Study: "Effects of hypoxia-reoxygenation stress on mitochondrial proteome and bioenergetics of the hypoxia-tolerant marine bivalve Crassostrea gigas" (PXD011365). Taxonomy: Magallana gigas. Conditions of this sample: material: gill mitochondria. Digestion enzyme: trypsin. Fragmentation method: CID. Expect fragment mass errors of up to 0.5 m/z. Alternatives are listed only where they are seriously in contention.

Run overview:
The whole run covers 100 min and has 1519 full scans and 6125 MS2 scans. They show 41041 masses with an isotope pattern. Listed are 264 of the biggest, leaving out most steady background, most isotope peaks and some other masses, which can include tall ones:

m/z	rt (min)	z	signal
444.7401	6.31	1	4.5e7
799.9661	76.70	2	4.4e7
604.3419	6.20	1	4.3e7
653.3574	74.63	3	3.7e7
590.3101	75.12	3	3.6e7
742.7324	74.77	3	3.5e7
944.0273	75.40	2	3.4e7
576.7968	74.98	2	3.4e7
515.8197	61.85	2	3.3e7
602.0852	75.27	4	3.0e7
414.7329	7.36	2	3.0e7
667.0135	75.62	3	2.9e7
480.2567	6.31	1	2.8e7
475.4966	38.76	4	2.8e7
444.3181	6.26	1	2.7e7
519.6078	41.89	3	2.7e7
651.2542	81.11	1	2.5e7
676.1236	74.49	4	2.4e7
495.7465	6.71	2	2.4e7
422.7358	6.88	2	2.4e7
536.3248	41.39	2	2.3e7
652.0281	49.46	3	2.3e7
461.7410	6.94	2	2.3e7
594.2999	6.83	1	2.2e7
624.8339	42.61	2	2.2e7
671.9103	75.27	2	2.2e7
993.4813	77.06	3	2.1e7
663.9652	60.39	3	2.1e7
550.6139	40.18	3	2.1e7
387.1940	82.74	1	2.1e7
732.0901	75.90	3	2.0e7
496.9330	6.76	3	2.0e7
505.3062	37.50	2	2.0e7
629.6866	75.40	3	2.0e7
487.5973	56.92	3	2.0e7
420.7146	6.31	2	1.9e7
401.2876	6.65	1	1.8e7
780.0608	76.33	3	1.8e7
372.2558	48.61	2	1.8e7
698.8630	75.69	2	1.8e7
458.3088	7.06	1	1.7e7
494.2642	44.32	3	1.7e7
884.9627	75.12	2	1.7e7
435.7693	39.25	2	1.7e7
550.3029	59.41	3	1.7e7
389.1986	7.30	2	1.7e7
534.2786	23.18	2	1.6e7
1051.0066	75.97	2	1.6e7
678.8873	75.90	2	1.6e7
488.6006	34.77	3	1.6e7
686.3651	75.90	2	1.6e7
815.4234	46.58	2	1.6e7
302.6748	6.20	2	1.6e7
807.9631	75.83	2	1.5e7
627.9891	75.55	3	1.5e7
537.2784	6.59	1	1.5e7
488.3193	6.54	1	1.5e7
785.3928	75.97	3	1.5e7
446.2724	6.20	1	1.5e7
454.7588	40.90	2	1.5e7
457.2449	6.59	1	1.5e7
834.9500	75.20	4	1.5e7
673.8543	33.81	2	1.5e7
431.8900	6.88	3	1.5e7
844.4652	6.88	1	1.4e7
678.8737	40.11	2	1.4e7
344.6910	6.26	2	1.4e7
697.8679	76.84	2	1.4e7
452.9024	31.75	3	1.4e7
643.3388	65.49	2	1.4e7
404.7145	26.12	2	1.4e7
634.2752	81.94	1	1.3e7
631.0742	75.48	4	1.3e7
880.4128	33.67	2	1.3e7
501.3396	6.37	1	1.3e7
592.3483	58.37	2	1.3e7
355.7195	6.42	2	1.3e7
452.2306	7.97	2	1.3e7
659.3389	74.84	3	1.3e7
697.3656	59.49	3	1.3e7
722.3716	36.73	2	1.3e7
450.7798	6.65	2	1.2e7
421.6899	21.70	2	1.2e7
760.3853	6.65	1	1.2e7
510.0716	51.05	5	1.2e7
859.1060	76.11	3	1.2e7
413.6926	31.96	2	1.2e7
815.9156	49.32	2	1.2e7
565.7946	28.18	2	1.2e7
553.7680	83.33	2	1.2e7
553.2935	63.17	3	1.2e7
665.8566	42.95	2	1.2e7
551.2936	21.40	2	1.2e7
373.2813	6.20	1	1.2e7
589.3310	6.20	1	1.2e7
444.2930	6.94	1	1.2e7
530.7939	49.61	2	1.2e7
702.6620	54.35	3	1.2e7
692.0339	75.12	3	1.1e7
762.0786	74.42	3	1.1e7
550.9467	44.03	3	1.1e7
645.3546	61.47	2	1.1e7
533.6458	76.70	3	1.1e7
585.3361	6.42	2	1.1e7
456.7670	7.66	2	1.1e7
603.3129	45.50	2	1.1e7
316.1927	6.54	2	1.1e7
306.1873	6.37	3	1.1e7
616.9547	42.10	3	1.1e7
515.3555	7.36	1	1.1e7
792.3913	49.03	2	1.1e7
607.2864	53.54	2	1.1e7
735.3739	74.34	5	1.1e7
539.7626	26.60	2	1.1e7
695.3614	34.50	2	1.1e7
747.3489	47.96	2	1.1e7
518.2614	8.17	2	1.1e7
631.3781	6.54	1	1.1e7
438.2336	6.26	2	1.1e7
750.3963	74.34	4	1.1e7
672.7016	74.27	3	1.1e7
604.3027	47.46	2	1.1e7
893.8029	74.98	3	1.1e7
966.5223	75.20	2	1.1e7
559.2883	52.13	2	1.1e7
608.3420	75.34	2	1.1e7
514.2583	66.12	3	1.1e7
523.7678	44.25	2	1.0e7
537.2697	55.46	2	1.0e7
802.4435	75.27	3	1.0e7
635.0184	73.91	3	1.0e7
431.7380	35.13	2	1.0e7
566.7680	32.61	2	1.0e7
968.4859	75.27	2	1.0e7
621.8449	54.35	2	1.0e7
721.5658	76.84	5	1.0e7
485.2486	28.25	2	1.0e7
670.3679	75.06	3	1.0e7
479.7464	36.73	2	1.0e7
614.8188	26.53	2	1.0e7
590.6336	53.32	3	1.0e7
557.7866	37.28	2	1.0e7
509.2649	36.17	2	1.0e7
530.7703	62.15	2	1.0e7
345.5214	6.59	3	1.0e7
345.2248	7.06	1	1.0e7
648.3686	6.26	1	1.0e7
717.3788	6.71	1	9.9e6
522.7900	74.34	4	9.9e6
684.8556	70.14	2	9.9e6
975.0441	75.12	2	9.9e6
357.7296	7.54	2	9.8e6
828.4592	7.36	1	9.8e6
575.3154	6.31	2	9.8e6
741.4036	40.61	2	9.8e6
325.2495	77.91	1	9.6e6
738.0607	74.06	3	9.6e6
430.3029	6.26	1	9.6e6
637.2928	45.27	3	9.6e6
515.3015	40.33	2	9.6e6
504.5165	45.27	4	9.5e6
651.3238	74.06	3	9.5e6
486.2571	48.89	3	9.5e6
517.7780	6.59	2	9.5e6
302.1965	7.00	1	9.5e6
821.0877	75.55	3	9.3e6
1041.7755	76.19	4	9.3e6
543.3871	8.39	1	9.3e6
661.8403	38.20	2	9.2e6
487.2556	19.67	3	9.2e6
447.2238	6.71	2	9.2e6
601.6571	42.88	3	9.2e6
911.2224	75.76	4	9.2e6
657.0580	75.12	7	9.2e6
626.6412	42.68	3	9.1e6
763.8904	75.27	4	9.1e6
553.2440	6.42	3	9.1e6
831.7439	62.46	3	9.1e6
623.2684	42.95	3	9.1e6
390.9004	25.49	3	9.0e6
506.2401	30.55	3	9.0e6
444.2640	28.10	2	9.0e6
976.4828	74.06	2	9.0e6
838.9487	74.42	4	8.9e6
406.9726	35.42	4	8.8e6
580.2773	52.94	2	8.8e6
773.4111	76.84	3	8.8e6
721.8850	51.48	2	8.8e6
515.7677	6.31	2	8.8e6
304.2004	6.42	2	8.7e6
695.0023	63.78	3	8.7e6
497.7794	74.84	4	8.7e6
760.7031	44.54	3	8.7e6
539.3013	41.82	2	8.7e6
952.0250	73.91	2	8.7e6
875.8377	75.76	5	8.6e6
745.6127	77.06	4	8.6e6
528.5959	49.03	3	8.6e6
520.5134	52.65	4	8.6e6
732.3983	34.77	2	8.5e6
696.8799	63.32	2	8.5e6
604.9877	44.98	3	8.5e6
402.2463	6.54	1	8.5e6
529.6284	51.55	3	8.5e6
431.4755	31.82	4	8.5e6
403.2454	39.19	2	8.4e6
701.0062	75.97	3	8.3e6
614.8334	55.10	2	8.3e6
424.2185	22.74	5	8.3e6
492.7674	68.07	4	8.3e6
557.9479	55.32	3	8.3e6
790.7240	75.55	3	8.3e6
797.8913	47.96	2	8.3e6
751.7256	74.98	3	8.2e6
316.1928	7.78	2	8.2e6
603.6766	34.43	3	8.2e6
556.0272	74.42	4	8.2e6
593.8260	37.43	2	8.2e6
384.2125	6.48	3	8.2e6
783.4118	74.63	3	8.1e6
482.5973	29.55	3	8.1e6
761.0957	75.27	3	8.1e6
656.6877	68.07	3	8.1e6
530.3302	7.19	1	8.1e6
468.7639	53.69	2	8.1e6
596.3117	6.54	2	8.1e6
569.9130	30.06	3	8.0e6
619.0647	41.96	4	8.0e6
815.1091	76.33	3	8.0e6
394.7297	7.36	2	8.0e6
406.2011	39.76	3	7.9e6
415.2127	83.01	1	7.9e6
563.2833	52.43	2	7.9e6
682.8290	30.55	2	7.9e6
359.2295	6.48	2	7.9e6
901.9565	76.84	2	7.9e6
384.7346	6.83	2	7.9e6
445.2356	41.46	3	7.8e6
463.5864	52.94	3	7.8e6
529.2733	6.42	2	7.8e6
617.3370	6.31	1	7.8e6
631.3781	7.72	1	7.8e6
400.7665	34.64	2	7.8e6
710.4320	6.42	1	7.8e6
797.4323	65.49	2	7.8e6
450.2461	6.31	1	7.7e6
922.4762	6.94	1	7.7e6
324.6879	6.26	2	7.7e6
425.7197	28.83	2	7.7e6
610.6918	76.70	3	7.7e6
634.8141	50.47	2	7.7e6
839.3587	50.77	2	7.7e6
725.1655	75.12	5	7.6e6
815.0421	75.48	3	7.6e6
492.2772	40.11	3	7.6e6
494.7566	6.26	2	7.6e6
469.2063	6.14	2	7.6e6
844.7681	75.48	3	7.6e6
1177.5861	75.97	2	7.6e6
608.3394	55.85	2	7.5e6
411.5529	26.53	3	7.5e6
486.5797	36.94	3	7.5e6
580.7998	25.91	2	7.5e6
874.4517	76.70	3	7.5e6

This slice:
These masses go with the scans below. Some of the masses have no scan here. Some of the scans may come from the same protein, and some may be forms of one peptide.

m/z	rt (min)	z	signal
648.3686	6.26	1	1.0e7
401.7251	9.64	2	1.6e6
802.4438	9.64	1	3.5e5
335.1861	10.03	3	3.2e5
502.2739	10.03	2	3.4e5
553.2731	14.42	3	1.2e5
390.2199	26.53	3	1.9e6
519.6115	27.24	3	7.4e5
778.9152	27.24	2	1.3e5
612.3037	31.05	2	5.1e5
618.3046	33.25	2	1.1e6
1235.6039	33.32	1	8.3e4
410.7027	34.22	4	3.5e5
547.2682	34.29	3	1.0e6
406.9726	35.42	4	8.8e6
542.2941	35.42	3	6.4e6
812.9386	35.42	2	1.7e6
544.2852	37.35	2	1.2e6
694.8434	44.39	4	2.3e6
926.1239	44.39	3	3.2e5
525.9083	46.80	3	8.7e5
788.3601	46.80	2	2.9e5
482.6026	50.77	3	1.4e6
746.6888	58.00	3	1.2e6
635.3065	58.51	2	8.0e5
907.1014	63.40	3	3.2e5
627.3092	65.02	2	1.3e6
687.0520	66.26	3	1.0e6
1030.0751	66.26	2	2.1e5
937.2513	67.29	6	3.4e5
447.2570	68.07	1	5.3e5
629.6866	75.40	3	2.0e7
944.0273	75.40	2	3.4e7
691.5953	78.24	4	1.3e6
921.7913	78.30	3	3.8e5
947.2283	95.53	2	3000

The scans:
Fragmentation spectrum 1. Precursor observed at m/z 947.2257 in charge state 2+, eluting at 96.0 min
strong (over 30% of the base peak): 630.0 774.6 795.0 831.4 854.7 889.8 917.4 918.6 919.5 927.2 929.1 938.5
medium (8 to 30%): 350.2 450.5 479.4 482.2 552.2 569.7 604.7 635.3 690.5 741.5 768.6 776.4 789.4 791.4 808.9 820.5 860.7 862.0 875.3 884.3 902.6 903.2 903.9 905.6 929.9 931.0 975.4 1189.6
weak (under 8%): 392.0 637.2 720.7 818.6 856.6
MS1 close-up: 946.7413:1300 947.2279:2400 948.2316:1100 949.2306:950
Assigned peaks: nothing assigned
Proposed peptide: not identified

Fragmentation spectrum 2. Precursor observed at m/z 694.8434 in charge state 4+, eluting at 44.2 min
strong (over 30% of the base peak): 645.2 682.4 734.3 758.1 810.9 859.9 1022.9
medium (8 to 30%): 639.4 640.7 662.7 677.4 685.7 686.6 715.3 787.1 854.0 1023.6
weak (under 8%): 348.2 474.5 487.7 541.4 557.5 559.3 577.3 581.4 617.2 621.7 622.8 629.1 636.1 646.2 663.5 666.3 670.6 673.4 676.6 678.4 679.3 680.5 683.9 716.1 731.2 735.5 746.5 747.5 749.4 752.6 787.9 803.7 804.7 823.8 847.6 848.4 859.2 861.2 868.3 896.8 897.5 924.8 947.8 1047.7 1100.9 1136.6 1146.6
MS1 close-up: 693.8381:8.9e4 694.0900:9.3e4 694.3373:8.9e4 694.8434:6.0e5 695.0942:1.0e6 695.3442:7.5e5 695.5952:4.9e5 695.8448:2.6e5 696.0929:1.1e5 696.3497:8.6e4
Assigned peaks: b3 at 348.2 | b6 at 577.3 | y18^3 at 682.4 | y20^3 at 734.3 | y21^3 at 758.1 | y22^3 at 787.1 | y23^3 at 810.9 | y24^3 at 859.9 | y18^2 or b20^2 at 1022.9
Proposed peptide: SIM(ox)ASAGVPVIEGYHGEDQSNETLKK (0.99)
Source protein: Methylcrotonoyl-CoA carboxylase subunit alpha, mitochondrial (CGI_10023847, K1RSA6, Magallana gigas)

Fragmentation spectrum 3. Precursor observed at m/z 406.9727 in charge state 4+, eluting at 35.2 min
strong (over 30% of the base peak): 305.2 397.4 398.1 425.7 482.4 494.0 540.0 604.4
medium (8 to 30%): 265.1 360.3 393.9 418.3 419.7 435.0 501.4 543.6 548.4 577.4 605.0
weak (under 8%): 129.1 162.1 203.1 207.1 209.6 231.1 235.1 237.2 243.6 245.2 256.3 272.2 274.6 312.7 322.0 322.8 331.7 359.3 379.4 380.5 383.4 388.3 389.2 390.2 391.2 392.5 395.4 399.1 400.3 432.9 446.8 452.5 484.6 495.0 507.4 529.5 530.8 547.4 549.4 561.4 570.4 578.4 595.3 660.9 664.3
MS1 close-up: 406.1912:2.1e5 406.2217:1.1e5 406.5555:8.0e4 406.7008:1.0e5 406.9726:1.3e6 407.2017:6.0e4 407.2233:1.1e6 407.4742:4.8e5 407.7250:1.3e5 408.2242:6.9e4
Assigned peaks: y3 at 305.2 | b10^3 at 360.3 | b7^2 at 397.4 | y4 at 418.3 | b9^2 at 482.4 | b10^2 at 540.0 | b5 at 543.6 | y5 at 547.4 | b11^2 at 604.4
Proposed peptide: LRSEGLHAVDEIKAS (0.99)
Source protein: Saccharopine dehydrogenase (NAD(+), L-glutamate-forming) (A0A8W8LL21, Magallana gigas)

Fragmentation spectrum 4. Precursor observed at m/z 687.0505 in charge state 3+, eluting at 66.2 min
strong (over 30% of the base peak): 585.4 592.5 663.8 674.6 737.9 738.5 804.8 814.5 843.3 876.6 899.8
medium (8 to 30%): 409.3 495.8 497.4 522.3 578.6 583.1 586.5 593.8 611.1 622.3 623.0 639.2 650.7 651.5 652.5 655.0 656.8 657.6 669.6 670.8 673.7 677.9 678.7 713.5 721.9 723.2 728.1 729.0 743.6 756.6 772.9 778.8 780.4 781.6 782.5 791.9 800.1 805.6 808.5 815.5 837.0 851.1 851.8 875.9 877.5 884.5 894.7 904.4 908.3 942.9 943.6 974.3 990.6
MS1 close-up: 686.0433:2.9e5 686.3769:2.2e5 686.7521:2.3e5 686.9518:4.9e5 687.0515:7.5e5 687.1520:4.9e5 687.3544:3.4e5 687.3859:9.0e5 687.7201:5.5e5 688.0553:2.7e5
Assigned peaks: b5 at 497.4 | y5 at 585.4 | y5 iso1 at 586.5 | b11^2 at 592.5 | y6 at 713.5 | b13^2 at 737.9 | b8 at 808.5 | b15^2 at 843.3 | y7 at 876.6 | y7 iso1 at 877.5 | b16^2 at 899.8
Proposed peptide: RGVLAPLTM(ox)DIYQPILSR (0.99)
Source protein: Saccharopine dehydrogenase (NAD(+), L-glutamate-forming) (A0A8W8LL21, Magallana gigas)

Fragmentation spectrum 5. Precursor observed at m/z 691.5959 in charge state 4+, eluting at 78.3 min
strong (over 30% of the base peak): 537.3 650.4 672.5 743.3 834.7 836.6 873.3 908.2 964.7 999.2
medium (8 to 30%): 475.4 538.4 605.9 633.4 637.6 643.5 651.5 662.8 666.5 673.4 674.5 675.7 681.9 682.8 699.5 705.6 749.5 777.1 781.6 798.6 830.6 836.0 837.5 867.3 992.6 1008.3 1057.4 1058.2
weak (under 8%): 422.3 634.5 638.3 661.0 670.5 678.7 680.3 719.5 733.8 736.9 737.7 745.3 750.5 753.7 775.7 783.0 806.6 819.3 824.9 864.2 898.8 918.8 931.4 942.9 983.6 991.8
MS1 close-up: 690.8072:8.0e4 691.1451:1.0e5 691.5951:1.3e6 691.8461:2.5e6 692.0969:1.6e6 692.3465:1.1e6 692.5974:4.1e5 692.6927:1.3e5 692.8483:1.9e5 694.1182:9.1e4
Assigned peaks: y3 at 422.3 | y8^2 at 475.4 | y4 at 537.3 | y4 iso1 at 538.4 | y5-NH3 at 633.4 | y5 at 650.4 | y5 iso1 at 651.5 | b17^3 at 672.5 | b6 at 699.5 | b12^2 at 719.5 | b19^3 at 743.3 | y6 at 749.5 | y6 iso1 at 750.5 | b13^2 at 777.1 | b14^2 at 834.7 | y7 at 836.6 | y7 iso1 at 837.5 | b15^2 at 908.2 | b16^2 at 964.7 | b17-H2O^2 at 999.2 | b17^2 at 1008.3
Proposed peptide: KDPSRDFLDSLYDDFLSVLDFQK (0.99)
Source protein: Mitochondria-eating protein (CGI_10018082, K1R4F5, Magallana gigas)

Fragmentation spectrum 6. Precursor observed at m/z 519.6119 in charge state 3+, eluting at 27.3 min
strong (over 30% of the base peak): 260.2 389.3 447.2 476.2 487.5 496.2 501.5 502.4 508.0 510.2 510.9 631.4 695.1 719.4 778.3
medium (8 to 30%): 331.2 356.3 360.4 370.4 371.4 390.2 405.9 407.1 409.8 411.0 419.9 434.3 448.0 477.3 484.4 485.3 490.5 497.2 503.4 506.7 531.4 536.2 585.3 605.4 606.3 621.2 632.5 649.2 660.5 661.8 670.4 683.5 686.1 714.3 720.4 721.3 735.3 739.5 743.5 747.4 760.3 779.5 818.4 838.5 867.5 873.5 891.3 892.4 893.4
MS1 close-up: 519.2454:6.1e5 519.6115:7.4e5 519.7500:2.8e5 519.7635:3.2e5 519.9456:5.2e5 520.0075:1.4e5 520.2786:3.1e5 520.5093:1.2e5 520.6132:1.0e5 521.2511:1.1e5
Assigned peaks: b7^2 at 370.4 | y7^2 at 409.8 | b8^2 at 419.9 | y4 at 476.2 | y4 iso1 at 477.3 | y13^3 at 496.2 | y5 at 605.4 | y5 iso1 at 606.3 | b12^2 at 670.4 | y12^2 at 695.1 | y6 at 719.4 | y6 iso1 at 720.4 | b7 at 739.5 | y13^2 at 743.5 | y7 at 818.4 | b8 at 838.5
Proposed peptide: APTKVEIVNEEEAK (0.99)
Source protein: Fibropellin-1 (A0A8W8MEQ3, Magallana gigas)

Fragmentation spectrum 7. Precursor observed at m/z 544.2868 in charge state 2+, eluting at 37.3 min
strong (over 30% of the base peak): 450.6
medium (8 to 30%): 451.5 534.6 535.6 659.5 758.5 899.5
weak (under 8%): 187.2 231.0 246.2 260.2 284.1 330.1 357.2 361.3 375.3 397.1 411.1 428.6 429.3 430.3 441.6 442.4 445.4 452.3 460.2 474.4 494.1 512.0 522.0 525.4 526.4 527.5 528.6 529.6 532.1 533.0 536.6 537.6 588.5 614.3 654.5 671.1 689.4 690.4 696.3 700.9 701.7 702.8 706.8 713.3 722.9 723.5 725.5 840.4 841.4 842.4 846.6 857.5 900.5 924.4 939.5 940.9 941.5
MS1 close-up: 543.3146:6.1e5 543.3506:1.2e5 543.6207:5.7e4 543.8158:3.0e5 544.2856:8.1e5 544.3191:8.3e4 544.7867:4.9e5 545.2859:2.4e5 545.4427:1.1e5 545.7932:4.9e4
Assigned peaks: y2 at 246.2 | b3 at 330.1 | y3 at 375.3 | b4 at 429.3 | b4 iso1 at 430.3 | y4 at 474.4 | b5-H2O at 525.4 | b6 at 614.3 | y6 at 659.5 | b7-NH3 at 696.3 | b7 at 713.3 | y7 at 758.5 | y8-NH3 at 840.4 | y8-NH3 iso1 at 841.4 | b8 at 842.4 | y8 at 857.5 | b9 at 941.5
Proposed peptide: DDVVNAVEVK (0.99)
Source protein: Carboxylic ester hydrolase (A0A8W8MF83, Magallana gigas)

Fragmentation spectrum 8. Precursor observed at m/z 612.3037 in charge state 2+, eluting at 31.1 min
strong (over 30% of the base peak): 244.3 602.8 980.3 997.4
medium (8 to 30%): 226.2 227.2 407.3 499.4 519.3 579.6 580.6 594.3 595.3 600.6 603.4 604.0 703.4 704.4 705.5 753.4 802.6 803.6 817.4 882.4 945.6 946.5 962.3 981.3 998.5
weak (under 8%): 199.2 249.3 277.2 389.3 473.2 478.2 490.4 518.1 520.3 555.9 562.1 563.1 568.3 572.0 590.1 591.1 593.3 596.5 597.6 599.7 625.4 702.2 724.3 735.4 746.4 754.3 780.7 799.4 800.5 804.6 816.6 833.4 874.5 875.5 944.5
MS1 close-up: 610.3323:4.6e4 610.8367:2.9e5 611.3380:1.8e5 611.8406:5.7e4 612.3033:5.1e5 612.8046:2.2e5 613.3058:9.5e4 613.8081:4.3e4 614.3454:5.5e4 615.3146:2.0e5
Assigned peaks: a2 at 199.2 | y2-H2O at 226.2 | b2 at 227.2 | y2 at 244.3 | y3-H2O at 389.3 | y3 at 407.3 | y4 at 478.2 | y8^2 at 499.4 | y9^2 at 555.9 | precursor-H2O^2 at 603.4 | y5 at 625.4 | y6-H2O at 735.4 | b6 at 746.4 | y6 at 753.4 | y6 iso1 at 754.3 | b7-H2O at 799.4 | b7 at 817.4 | y7 at 882.4 | b8-H2O at 962.3 | b8 at 980.3 | b8 iso1 at 981.3 | y8 at 997.4 | y8 iso1 at 998.5
Proposed peptide: LIDEQM(ox)AYPK (0.99)
Source protein: Carboxylic ester hydrolase (A0A8W8MF83, Magallana gigas)

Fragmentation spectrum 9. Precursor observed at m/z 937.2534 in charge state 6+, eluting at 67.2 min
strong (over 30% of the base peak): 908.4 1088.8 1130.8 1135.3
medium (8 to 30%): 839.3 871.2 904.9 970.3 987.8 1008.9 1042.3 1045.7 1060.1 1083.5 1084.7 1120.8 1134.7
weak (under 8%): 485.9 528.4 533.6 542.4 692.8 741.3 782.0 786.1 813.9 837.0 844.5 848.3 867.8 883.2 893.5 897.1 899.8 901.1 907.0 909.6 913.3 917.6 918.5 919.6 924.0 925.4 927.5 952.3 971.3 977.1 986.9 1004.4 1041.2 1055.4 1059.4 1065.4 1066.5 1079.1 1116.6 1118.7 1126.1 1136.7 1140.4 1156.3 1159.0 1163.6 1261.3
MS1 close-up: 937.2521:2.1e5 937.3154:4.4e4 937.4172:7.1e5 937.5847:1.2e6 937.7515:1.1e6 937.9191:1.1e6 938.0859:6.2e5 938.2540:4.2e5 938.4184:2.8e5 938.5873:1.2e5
Assigned peaks: nothing assigned
Proposed peptide: no confident match

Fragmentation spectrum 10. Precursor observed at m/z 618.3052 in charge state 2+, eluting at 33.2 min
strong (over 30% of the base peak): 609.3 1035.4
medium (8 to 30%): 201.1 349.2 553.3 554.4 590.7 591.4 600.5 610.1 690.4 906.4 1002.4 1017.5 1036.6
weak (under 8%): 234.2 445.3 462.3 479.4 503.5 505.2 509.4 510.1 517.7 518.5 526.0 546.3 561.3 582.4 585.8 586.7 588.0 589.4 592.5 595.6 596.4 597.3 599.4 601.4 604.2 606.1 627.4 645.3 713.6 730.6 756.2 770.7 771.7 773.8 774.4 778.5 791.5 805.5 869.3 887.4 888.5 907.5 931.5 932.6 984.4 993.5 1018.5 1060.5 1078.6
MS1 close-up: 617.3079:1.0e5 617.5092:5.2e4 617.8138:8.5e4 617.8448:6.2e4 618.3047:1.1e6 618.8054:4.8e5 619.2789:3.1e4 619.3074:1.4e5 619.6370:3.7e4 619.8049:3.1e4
Assigned peaks: b2 at 201.1 | y2 at 234.2 | y3 at 349.2 | y4 at 462.3 | b5 at 546.3 | y5 at 591.4 | y5 iso1 at 592.5 | precursor-H2O^2 at 609.3 | b6-H2O at 627.4 | b6 at 645.3 | y6 at 690.4 | y7 at 791.5 | b8 at 887.4 | y8 at 906.4 | y8 iso1 at 907.5 | b9-H2O at 984.4 | b9 at 1002.4 | y9-H2O at 1017.5 | y9 at 1035.4 | y9 iso1 at 1036.6
Proposed peptide: TVEDTVEIDSK (0.99)
Source protein: Fibropellin-1 (A0A8W8MEQ3, Magallana gigas)

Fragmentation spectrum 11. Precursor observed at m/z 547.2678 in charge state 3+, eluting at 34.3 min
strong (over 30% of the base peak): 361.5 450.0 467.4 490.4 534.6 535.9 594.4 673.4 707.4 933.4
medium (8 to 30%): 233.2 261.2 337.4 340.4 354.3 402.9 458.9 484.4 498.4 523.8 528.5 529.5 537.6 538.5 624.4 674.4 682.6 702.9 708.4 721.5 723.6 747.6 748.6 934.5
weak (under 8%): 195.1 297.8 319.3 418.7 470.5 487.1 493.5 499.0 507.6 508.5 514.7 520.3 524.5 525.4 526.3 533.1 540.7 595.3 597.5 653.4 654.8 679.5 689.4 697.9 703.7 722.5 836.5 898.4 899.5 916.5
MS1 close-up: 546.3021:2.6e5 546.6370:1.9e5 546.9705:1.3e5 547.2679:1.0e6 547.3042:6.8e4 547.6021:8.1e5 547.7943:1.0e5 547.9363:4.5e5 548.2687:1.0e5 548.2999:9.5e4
Assigned peaks: b2 at 195.1 | b5^2 at 297.8 | y6^2 at 337.4 | b6^2 at 354.3 | b7^2 at 402.9 | y7^2 at 418.7 | y11^3 at 450.0 | y8^2 at 467.4 | b8^2 at 484.4 | y9^2 or b9-H2O^2 at 523.8 | y13^3 at 528.5 | b9^2 at 533.1 | b5 at 594.4 | b5 iso1 at 595.3 | b10^2 at 597.5 | b11^2 at 654.8 | y6 at 673.4 | y6 iso1 at 674.4 | b6-H2O at 689.4 | b12-H2O^2 at 702.9 | b6 at 707.4 | b6 iso1 at 708.4 | y12^2 at 723.6 | b13^2 at 747.6 | y7 at 836.5 | y8 at 933.4 | y8 iso1 at 934.5
Proposed peptide: GHVYHIPYPEDNAK (0.99)
Source protein: a variant or close relative of Fibropellin-1 (A0A8W8MEQ3, Magallana gigas)

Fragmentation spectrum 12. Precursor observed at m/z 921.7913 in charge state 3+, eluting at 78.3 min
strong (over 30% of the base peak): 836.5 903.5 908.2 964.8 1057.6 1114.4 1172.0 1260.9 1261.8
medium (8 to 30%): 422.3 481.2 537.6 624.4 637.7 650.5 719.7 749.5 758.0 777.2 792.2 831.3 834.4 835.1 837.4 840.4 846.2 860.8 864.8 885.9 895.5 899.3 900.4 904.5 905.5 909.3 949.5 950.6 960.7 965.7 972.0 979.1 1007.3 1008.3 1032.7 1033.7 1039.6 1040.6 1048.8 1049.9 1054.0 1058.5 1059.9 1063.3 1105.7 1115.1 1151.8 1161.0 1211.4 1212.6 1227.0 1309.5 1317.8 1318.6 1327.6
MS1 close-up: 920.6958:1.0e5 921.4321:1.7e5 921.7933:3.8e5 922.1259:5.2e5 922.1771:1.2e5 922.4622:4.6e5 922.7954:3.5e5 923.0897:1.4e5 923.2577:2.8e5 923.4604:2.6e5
Same neutral mass as scan 5, in a different charge state and at about the same time. Shared peaks include scan 5's b14^2, b15^2, b16^2, b17^2, y3, y5, y6 and y7.
Assigned peaks: y3 at 422.3 | y5 at 650.5 | b12^2 at 719.7 | y6 at 749.5 | b13^2 at 777.2 | b14^2 at 834.4 | y7 at 836.5 | y7 iso1 at 837.4 | b15^2 at 908.2 | y8 at 949.5 | b16^2 at 964.8 | b17^2 at 1008.3 | b18-H2O^2 at 1048.8 | b18^2 at 1057.6 | b19^2 at 1114.4 | b20^2 at 1172.0 | y21^2 at 1260.9 | b22^2 or y22-H2O^2 at 1309.5
Proposed peptide: KDPSRDFLDSLYDDFLSVLDFQK (0.99)
Source protein: Mitochondria-eating protein (CGI_10018082, K1R4F5, Magallana gigas)

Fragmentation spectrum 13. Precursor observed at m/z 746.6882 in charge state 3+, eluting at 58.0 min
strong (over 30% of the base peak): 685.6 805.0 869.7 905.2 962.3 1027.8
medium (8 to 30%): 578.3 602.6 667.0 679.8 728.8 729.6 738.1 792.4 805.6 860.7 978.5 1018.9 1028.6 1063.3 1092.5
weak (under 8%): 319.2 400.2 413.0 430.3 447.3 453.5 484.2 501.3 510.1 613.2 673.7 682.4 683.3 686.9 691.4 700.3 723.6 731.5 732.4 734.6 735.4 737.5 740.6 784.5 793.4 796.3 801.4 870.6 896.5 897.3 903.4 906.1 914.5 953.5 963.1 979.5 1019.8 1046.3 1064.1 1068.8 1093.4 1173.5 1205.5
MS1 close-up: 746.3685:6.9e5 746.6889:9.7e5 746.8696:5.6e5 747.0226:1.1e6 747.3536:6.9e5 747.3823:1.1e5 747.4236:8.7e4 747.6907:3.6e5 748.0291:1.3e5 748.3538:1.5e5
Assigned peaks: b4 at 430.3 | b5-NH3 at 484.2 | y11^2 at 602.6 | b6-NH3 at 613.2 | y12^2 or b12^2 at 667.0 | y18^3 at 685.6 | y14^2 at 805.0 | y15-H2O^2 or y15-NH3^2 at 860.7 | y15^2 at 869.7 | y8 or y16^2 at 905.2 | y17^2 at 962.3 | y18^2 at 1027.8 | y19^2 at 1063.3 | b10 at 1092.5 | b10 iso1 at 1093.4
Proposed peptide: IAMNAEEFEGQLESARTEGR (0.99)
Source protein: Methylcrotonoyl-CoA carboxylase subunit alpha, mitochondrial (CGI_10023847, K1RSA6, Magallana gigas)

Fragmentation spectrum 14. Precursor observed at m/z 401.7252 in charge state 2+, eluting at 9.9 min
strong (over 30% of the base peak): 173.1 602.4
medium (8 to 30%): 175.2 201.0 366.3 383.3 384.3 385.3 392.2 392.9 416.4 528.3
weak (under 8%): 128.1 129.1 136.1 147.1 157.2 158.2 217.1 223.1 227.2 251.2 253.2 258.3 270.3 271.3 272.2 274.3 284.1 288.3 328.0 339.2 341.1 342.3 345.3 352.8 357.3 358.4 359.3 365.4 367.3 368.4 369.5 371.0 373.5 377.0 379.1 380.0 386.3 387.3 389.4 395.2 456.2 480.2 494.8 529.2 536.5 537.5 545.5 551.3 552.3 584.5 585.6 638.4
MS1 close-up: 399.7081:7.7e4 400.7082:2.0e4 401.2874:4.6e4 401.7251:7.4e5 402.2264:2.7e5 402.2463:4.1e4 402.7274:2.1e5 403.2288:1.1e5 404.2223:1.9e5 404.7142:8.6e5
Assigned peaks: y1-NH3 at 158.2 | a2 at 173.1 | y1 at 175.2 | b2 at 201.0 | y2 at 274.3 | y3 at 345.3 | b4 at 387.3 | precursor-H2O^2 at 392.9 | y4 at 416.4 | y5-NH3 at 528.3 | y6-H2O at 584.5 | y6 at 602.4
Proposed peptide: SIGEAAVR (0.99)
Source protein: Methylcrotonoyl-CoA carboxylase subunit alpha, mitochondrial (CGI_10023847, K1RSA6, Magallana gigas)

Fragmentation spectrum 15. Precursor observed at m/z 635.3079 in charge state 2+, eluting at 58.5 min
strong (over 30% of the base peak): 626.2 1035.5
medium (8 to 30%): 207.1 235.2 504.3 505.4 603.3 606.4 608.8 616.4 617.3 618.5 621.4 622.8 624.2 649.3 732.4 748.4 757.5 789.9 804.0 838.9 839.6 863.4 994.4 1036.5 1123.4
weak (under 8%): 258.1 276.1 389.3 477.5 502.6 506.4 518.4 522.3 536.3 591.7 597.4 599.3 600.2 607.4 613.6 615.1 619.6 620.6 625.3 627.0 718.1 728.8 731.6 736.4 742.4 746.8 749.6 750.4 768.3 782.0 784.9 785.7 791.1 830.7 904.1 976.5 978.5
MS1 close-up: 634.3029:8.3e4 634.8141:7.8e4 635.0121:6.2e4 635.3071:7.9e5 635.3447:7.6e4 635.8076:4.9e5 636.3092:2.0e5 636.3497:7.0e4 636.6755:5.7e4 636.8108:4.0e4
Assigned peaks: a2 at 207.1 | b2 at 235.2 | y2-H2O at 258.1 | y2 at 276.1 | y3 at 389.3 | y9^2 at 518.4 | b5 at 522.3 | y10^2 at 591.7 | b6-H2O at 603.3 | precursor-H2O^2 at 626.2 | y5 at 649.3 | y6 at 748.4 | b7-H2O at 750.4 | b7 at 768.3 | y7 at 863.4 | b9-H2O at 976.5 | y8 at 978.5 | b9 at 994.4 | y9 at 1035.5 | y9 iso1 at 1036.5 | b10 at 1123.4
Proposed peptide: SFGDDVM(ox)LLEK (0.99)
Source protein: Methylcrotonoyl-CoA carboxylase subunit alpha, mitochondrial (CGI_10023847, K1RSA6, Magallana gigas)

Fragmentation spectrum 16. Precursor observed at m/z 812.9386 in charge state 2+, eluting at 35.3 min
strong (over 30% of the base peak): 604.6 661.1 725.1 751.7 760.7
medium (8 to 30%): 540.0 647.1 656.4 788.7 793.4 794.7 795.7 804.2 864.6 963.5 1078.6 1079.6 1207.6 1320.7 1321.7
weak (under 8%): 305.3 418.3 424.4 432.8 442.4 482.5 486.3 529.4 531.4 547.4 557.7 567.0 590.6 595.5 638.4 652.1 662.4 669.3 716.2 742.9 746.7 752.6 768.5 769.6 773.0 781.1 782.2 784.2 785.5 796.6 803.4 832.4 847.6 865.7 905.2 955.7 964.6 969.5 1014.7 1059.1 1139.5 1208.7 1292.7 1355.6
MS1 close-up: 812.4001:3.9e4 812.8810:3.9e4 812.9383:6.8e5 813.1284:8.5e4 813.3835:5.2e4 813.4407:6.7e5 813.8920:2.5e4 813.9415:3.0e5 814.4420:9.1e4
The same neutral mass as scan 3, in a different charge state and at about the same time. Shared peaks include scan 3's b10^2, b11^2, y3, y4 and y5.
Assigned peaks: y3 at 305.3 | y4 at 418.3 | b4 at 486.3 | y5-H2O at 529.4 | b10^2 at 540.0 | y5 at 547.4 | b11^2 at 604.6 | b6-H2O at 638.4 | b6 at 656.4 | b12^2 at 661.1 | y6 at 662.4 | b13^2 at 725.1 | b14^2 at 760.7 | b7 at 793.4 | precursor-H2O^2 at 804.2 | y8 at 832.4 | b8 at 864.6 | b8 iso1 at 865.7 | b9 at 963.5 | b9 iso1 at 964.6 | y9 at 969.5 | b10 at 1078.6 | b10 iso1 at 1079.6 | y11 at 1139.5 | b11 at 1207.6 | b11 iso1 at 1208.7 | b12 at 1320.7 | b12 iso1 at 1321.7
Proposed peptide: LRSEGLHAVDEIKAS (0.99)
Source protein: Saccharopine dehydrogenase (NAD(+), L-glutamate-forming) (A0A8W8LL21, Magallana gigas)

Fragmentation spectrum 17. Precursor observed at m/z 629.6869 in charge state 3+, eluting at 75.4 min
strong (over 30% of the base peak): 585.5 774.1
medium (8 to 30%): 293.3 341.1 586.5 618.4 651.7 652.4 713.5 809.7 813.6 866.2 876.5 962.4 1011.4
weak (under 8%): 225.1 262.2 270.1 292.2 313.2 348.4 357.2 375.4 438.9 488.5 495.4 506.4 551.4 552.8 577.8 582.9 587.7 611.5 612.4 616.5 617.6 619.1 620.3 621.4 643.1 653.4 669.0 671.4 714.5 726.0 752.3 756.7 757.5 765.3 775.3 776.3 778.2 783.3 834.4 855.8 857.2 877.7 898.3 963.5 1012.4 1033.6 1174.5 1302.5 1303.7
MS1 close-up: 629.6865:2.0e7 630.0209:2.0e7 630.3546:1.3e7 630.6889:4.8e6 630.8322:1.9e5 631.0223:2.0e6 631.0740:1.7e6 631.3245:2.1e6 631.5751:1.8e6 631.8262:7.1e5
Against scan 4, this peptide measures about 172.09 Da lighter. Recurring here: scan 4's y5, y6 and y7. Moved by the same mass, divided by the ion's charge: that scan's b11^2 to 506.4 (b10^2 here), b13^2 to 651.7 (b12^2 here), b16^2 to 813.6 (b15^2 here).
Assigned peaks: y2 at 262.2 | b3 at 270.1 | y5^2 at 293.3 | a4 at 313.2 | b4 at 341.1 | y3 at 375.4 | y7^2 at 438.9 | b10^2 at 506.4 | b6 at 551.4 | y9^2 at 552.8 | y5 at 585.5 | y5 iso1 at 586.5 | y10^2 at 618.4 | b12^2 at 651.7 | b7 at 652.4 | b7 iso1 at 653.4 | y11^2 at 669.0 | y6 at 713.5 | y6 iso1 at 714.5 | y13^2 at 774.1 | b8 at 783.3 | y14^2 at 809.7 | b15^2 at 813.6 | y15^2 at 866.2 | y7 at 876.5 | y7 iso1 at 877.7 | b9 at 898.3 | b10 at 1011.4 | b10 iso1 at 1012.4 | b11 at 1174.5 | b12 at 1302.5 | b12 iso1 at 1303.7
Proposed peptide: GVLAPLTMDIYQPILSR (0.99)
Source protein: Saccharopine dehydrogenase (NAD(+), L-glutamate-forming) (A0A8W8LL21, Magallana gigas)

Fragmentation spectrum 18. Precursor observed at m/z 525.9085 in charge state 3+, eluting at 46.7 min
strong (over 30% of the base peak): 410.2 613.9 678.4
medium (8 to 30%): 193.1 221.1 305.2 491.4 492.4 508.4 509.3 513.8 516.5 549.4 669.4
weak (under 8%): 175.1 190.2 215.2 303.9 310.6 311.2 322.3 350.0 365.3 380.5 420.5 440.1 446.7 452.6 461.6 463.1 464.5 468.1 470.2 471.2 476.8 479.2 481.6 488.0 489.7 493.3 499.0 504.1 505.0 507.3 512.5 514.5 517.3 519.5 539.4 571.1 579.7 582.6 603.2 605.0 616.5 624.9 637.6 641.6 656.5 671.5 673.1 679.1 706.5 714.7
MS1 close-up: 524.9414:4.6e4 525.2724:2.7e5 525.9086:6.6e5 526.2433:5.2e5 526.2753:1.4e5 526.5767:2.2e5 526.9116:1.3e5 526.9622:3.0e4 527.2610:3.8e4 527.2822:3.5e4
Assigned peaks: y1 at 175.1 | a2 at 193.1 | b2 at 221.1 | y2-NH3 at 305.2 | b4 at 479.2 | y4 or y9^2 at 549.4 | y10^2 at 613.9 | y11-H2O^2 at 669.4 | y11^2 at 678.4
Proposed peptide: GYEENFDDGKVFR (0.99)
Source protein: Carboxylic ester hydrolase (A0A8W8MF83, Magallana gigas)

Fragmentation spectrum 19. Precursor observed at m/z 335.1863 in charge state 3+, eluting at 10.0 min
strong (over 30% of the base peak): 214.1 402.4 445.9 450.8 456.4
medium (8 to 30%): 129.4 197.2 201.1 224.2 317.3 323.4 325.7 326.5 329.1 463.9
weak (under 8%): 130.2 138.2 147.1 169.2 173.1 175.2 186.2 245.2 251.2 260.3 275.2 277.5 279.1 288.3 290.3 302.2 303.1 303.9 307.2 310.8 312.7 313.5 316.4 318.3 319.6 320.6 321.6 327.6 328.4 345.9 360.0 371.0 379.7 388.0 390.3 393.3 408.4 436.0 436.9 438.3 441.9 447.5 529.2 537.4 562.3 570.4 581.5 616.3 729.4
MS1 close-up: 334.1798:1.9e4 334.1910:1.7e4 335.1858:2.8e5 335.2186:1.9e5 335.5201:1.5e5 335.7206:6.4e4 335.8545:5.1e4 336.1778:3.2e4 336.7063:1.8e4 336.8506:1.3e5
Assigned peaks: y1 at 147.1 | a2 at 173.1 | b2 at 201.1 | y4^2 at 224.2 | y2 at 275.2 | precursor-H2O^3 at 329.1 | y6^2 at 345.9 | y3 at 390.3 | y7^2 at 402.4 | y8^2 at 445.9 | y5 at 562.3 | b7 at 729.4
Proposed peptide: LSLQDGDKK (0.99)
Source protein: Methylcrotonoyl-CoA carboxylase subunit alpha, mitochondrial (CGI_10023847, K1RSA6, Magallana gigas)

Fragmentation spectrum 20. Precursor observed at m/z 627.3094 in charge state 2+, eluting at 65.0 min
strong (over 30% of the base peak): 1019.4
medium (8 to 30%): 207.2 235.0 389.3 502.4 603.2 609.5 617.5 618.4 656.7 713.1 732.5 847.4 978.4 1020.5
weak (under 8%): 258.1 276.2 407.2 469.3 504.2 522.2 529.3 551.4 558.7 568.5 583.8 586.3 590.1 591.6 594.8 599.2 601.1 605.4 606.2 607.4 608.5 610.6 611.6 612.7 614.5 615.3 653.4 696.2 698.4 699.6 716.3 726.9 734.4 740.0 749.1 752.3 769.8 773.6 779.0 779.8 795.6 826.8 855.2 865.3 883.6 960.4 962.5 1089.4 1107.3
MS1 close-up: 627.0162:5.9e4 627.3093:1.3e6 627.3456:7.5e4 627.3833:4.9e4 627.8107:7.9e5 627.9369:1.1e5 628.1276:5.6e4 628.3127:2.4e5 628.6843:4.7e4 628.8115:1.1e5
Compared with scan 15, this peptide measures about 16.00 Da lighter. Recurring here: scan 15's b2, b5, y2 and y3. Shifted by that mass: that scan's b7 to 752.3, b9 to 978.4, y6 to 732.5, y8 to 962.5, y9 to 1019.4.
Assigned peaks: a2 at 207.2 | b2 at 235.0 | y2-H2O at 258.1 | y2 at 276.2 | y3 at 389.3 | b4 at 407.2 | y4 at 502.4 | b5-H2O at 504.2 | b5 at 522.2 | b6-H2O at 603.2 | precursor-H2O^2 at 618.4 | y6 at 732.5 | b7-H2O at 734.4 | b7 at 752.3 | y7 or b8-H2O at 847.4 | b8 at 865.3 | b9-H2O at 960.4 | y8 at 962.5 | b9 at 978.4 | y9 at 1019.4 | y9 iso1 at 1020.5
Proposed peptide: SFGDDVMLLEK (0.99)
Source protein: Methylcrotonoyl-CoA carboxylase subunit alpha, mitochondrial (CGI_10023847, K1RSA6, Magallana gigas)

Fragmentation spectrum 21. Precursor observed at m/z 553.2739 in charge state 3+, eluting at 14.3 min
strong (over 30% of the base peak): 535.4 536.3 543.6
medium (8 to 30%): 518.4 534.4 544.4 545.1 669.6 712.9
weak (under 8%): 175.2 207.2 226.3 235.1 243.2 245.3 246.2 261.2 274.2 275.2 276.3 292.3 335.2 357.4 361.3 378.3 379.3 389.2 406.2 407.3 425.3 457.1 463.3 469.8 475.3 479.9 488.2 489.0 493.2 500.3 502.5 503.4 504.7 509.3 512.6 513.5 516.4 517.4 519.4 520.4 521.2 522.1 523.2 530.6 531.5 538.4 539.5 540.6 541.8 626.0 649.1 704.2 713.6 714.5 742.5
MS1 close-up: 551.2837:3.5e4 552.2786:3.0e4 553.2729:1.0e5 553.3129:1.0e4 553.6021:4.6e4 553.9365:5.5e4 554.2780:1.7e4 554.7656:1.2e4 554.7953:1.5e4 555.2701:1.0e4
Assigned peaks: y2 at 274.2 | y4 at 518.4 | y4 iso1 at 519.4 | y10-H2O^2 at 535.4 | y10^2 at 544.4
Proposed peptide: ELVDNGADVNIEDVR (0.70)
Source protein: Ankyrin-1 (CGI_10003361, K1RGS0, Magallana gigas), if the peptide is right

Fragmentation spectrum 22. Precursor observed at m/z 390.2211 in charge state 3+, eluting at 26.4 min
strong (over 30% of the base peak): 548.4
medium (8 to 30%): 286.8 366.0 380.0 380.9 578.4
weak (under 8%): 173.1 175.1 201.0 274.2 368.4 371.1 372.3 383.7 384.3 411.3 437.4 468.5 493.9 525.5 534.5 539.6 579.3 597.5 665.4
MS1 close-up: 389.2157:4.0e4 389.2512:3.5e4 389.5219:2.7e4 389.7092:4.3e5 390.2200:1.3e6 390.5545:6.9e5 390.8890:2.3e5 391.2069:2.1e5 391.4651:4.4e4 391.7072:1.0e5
Assigned peaks: nothing assigned
Proposed peptide: no reliable match

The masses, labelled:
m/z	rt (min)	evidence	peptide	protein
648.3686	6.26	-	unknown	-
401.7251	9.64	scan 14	SIGEAAVR	Methylcrotonoyl-CoA carboxylase subunit alpha, mitochondrial (K1RSA6)
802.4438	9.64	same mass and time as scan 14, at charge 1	SIGEAAVR	Methylcrotonoyl-CoA carboxylase subunit alpha, mitochondrial (K1RSA6)
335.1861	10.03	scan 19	LSLQDGDKK	Methylcrotonoyl-CoA carboxylase subunit alpha, mitochondrial (K1RSA6)
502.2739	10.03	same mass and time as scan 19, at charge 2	LSLQDGDKK	Methylcrotonoyl-CoA carboxylase subunit alpha, mitochondrial (K1RSA6)
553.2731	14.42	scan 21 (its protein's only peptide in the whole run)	ELVDNGADVNIEDVR (uncertain)	Ankyrin-1 (K1RGS0), if the peptide is right (rests on one peptide)
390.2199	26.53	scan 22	unknown	-
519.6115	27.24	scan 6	APTKVEIVNEEEAK	Fibropellin-1 (A0A8W8MEQ3)
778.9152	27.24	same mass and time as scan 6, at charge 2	APTKVEIVNEEEAK	Fibropellin-1 (A0A8W8MEQ3)
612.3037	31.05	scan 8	LIDEQM(ox)AYPK	Carboxylic ester hydrolase (A0A8W8MF83)
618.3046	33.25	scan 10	TVEDTVEIDSK	Fibropellin-1 (A0A8W8MEQ3)
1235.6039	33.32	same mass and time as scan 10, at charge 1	TVEDTVEIDSK	Fibropellin-1 (A0A8W8MEQ3)
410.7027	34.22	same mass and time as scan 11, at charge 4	GHVYHIPYPEDNAK	a variant or close relative of Fibropellin-1 (A0A8W8MEQ3)
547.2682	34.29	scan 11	GHVYHIPYPEDNAK	a variant or close relative of Fibropellin-1 (A0A8W8MEQ3)
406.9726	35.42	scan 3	LRSEGLHAVDEIKAS	Saccharopine dehydrogenase (NAD(+), L-glutamate-forming) (A0A8W8LL21)
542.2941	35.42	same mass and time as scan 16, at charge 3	LRSEGLHAVDEIKAS	Saccharopine dehydrogenase (NAD(+), L-glutamate-forming) (A0A8W8LL21)
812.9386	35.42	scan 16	LRSEGLHAVDEIKAS	Saccharopine dehydrogenase (NAD(+), L-glutamate-forming) (A0A8W8LL21)
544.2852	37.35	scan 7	DDVVNAVEVK	Carboxylic ester hydrolase (A0A8W8MF83)
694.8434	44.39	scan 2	SIM(ox)ASAGVPVIEGYHGEDQSNETLKK	Methylcrotonoyl-CoA carboxylase subunit alpha, mitochondrial (K1RSA6)
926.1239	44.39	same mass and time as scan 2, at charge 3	SIM(ox)ASAGVPVIEGYHGEDQSNETLKK	Methylcrotonoyl-CoA carboxylase subunit alpha, mitochondrial (K1RSA6)
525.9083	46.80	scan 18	GYEENFDDGKVFR	Carboxylic ester hydrolase (A0A8W8MF83)
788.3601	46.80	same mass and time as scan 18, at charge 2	GYEENFDDGKVFR	Carboxylic ester hydrolase (A0A8W8MF83)
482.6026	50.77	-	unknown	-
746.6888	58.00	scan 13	IAMNAEEFEGQLESARTEGR	Methylcrotonoyl-CoA carboxylase subunit alpha, mitochondrial (K1RSA6)
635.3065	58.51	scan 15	SFGDDVM(ox)LLEK	Methylcrotonoyl-CoA carboxylase subunit alpha, mitochondrial (K1RSA6)
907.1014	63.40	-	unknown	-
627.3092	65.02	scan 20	SFGDDVMLLEK	Methylcrotonoyl-CoA carboxylase subunit alpha, mitochondrial (K1RSA6)
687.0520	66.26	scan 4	RGVLAPLTM(ox)DIYQPILSR	Saccharopine dehydrogenase (NAD(+), L-glutamate-forming) (A0A8W8LL21)
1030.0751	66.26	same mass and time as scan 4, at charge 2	RGVLAPLTM(ox)DIYQPILSR	Saccharopine dehydrogenase (NAD(+), L-glutamate-forming) (A0A8W8LL21)
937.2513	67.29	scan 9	unknown	-
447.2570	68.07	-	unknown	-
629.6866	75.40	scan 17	GVLAPLTMDIYQPILSR	Saccharopine dehydrogenase (NAD(+), L-glutamate-forming) (A0A8W8LL21)
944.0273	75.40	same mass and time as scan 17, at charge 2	GVLAPLTMDIYQPILSR	Saccharopine dehydrogenase (NAD(+), L-glutamate-forming) (A0A8W8LL21)
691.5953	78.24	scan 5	KDPSRDFLDSLYDDFLSVLDFQK	Mitochondria-eating protein (K1R4F5)
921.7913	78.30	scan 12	KDPSRDFLDSLYDDFLSVLDFQK	Mitochondria-eating protein (K1R4F5)
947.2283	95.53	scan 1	unknown	-

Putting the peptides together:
- Scans 2, 13, 14, 15, 19 and 20: 5 peptides of Methylcrotonoyl-CoA carboxylase subunit alpha, mitochondrial (CGI_10023847, K1RSA6, Magallana gigas). These scans cover residues 909-934, 958-977, 979-989, 1042-1049 and 1293-1301 of its 1467 residues.
- Scans 3, 4, 16 and 17: 3 peptides of Saccharopine dehydrogenase (NAD(+), L-glutamate-forming) (A0A8W8LL21, Magallana gigas). These scans cover residues 941-973 of its 973 residues.
- Scans 6, 10 and 11: 3 peptides of Fibropellin-1 (A0A8W8MEQ3, Magallana gigas) or of its close relatives.
- Scans 7, 8 and 18: 3 peptides of Carboxylic ester hydrolase (A0A8W8MF83, Magallana gigas). These scans cover residues 41-50, 58-70 and 337-346 of its 595 residues.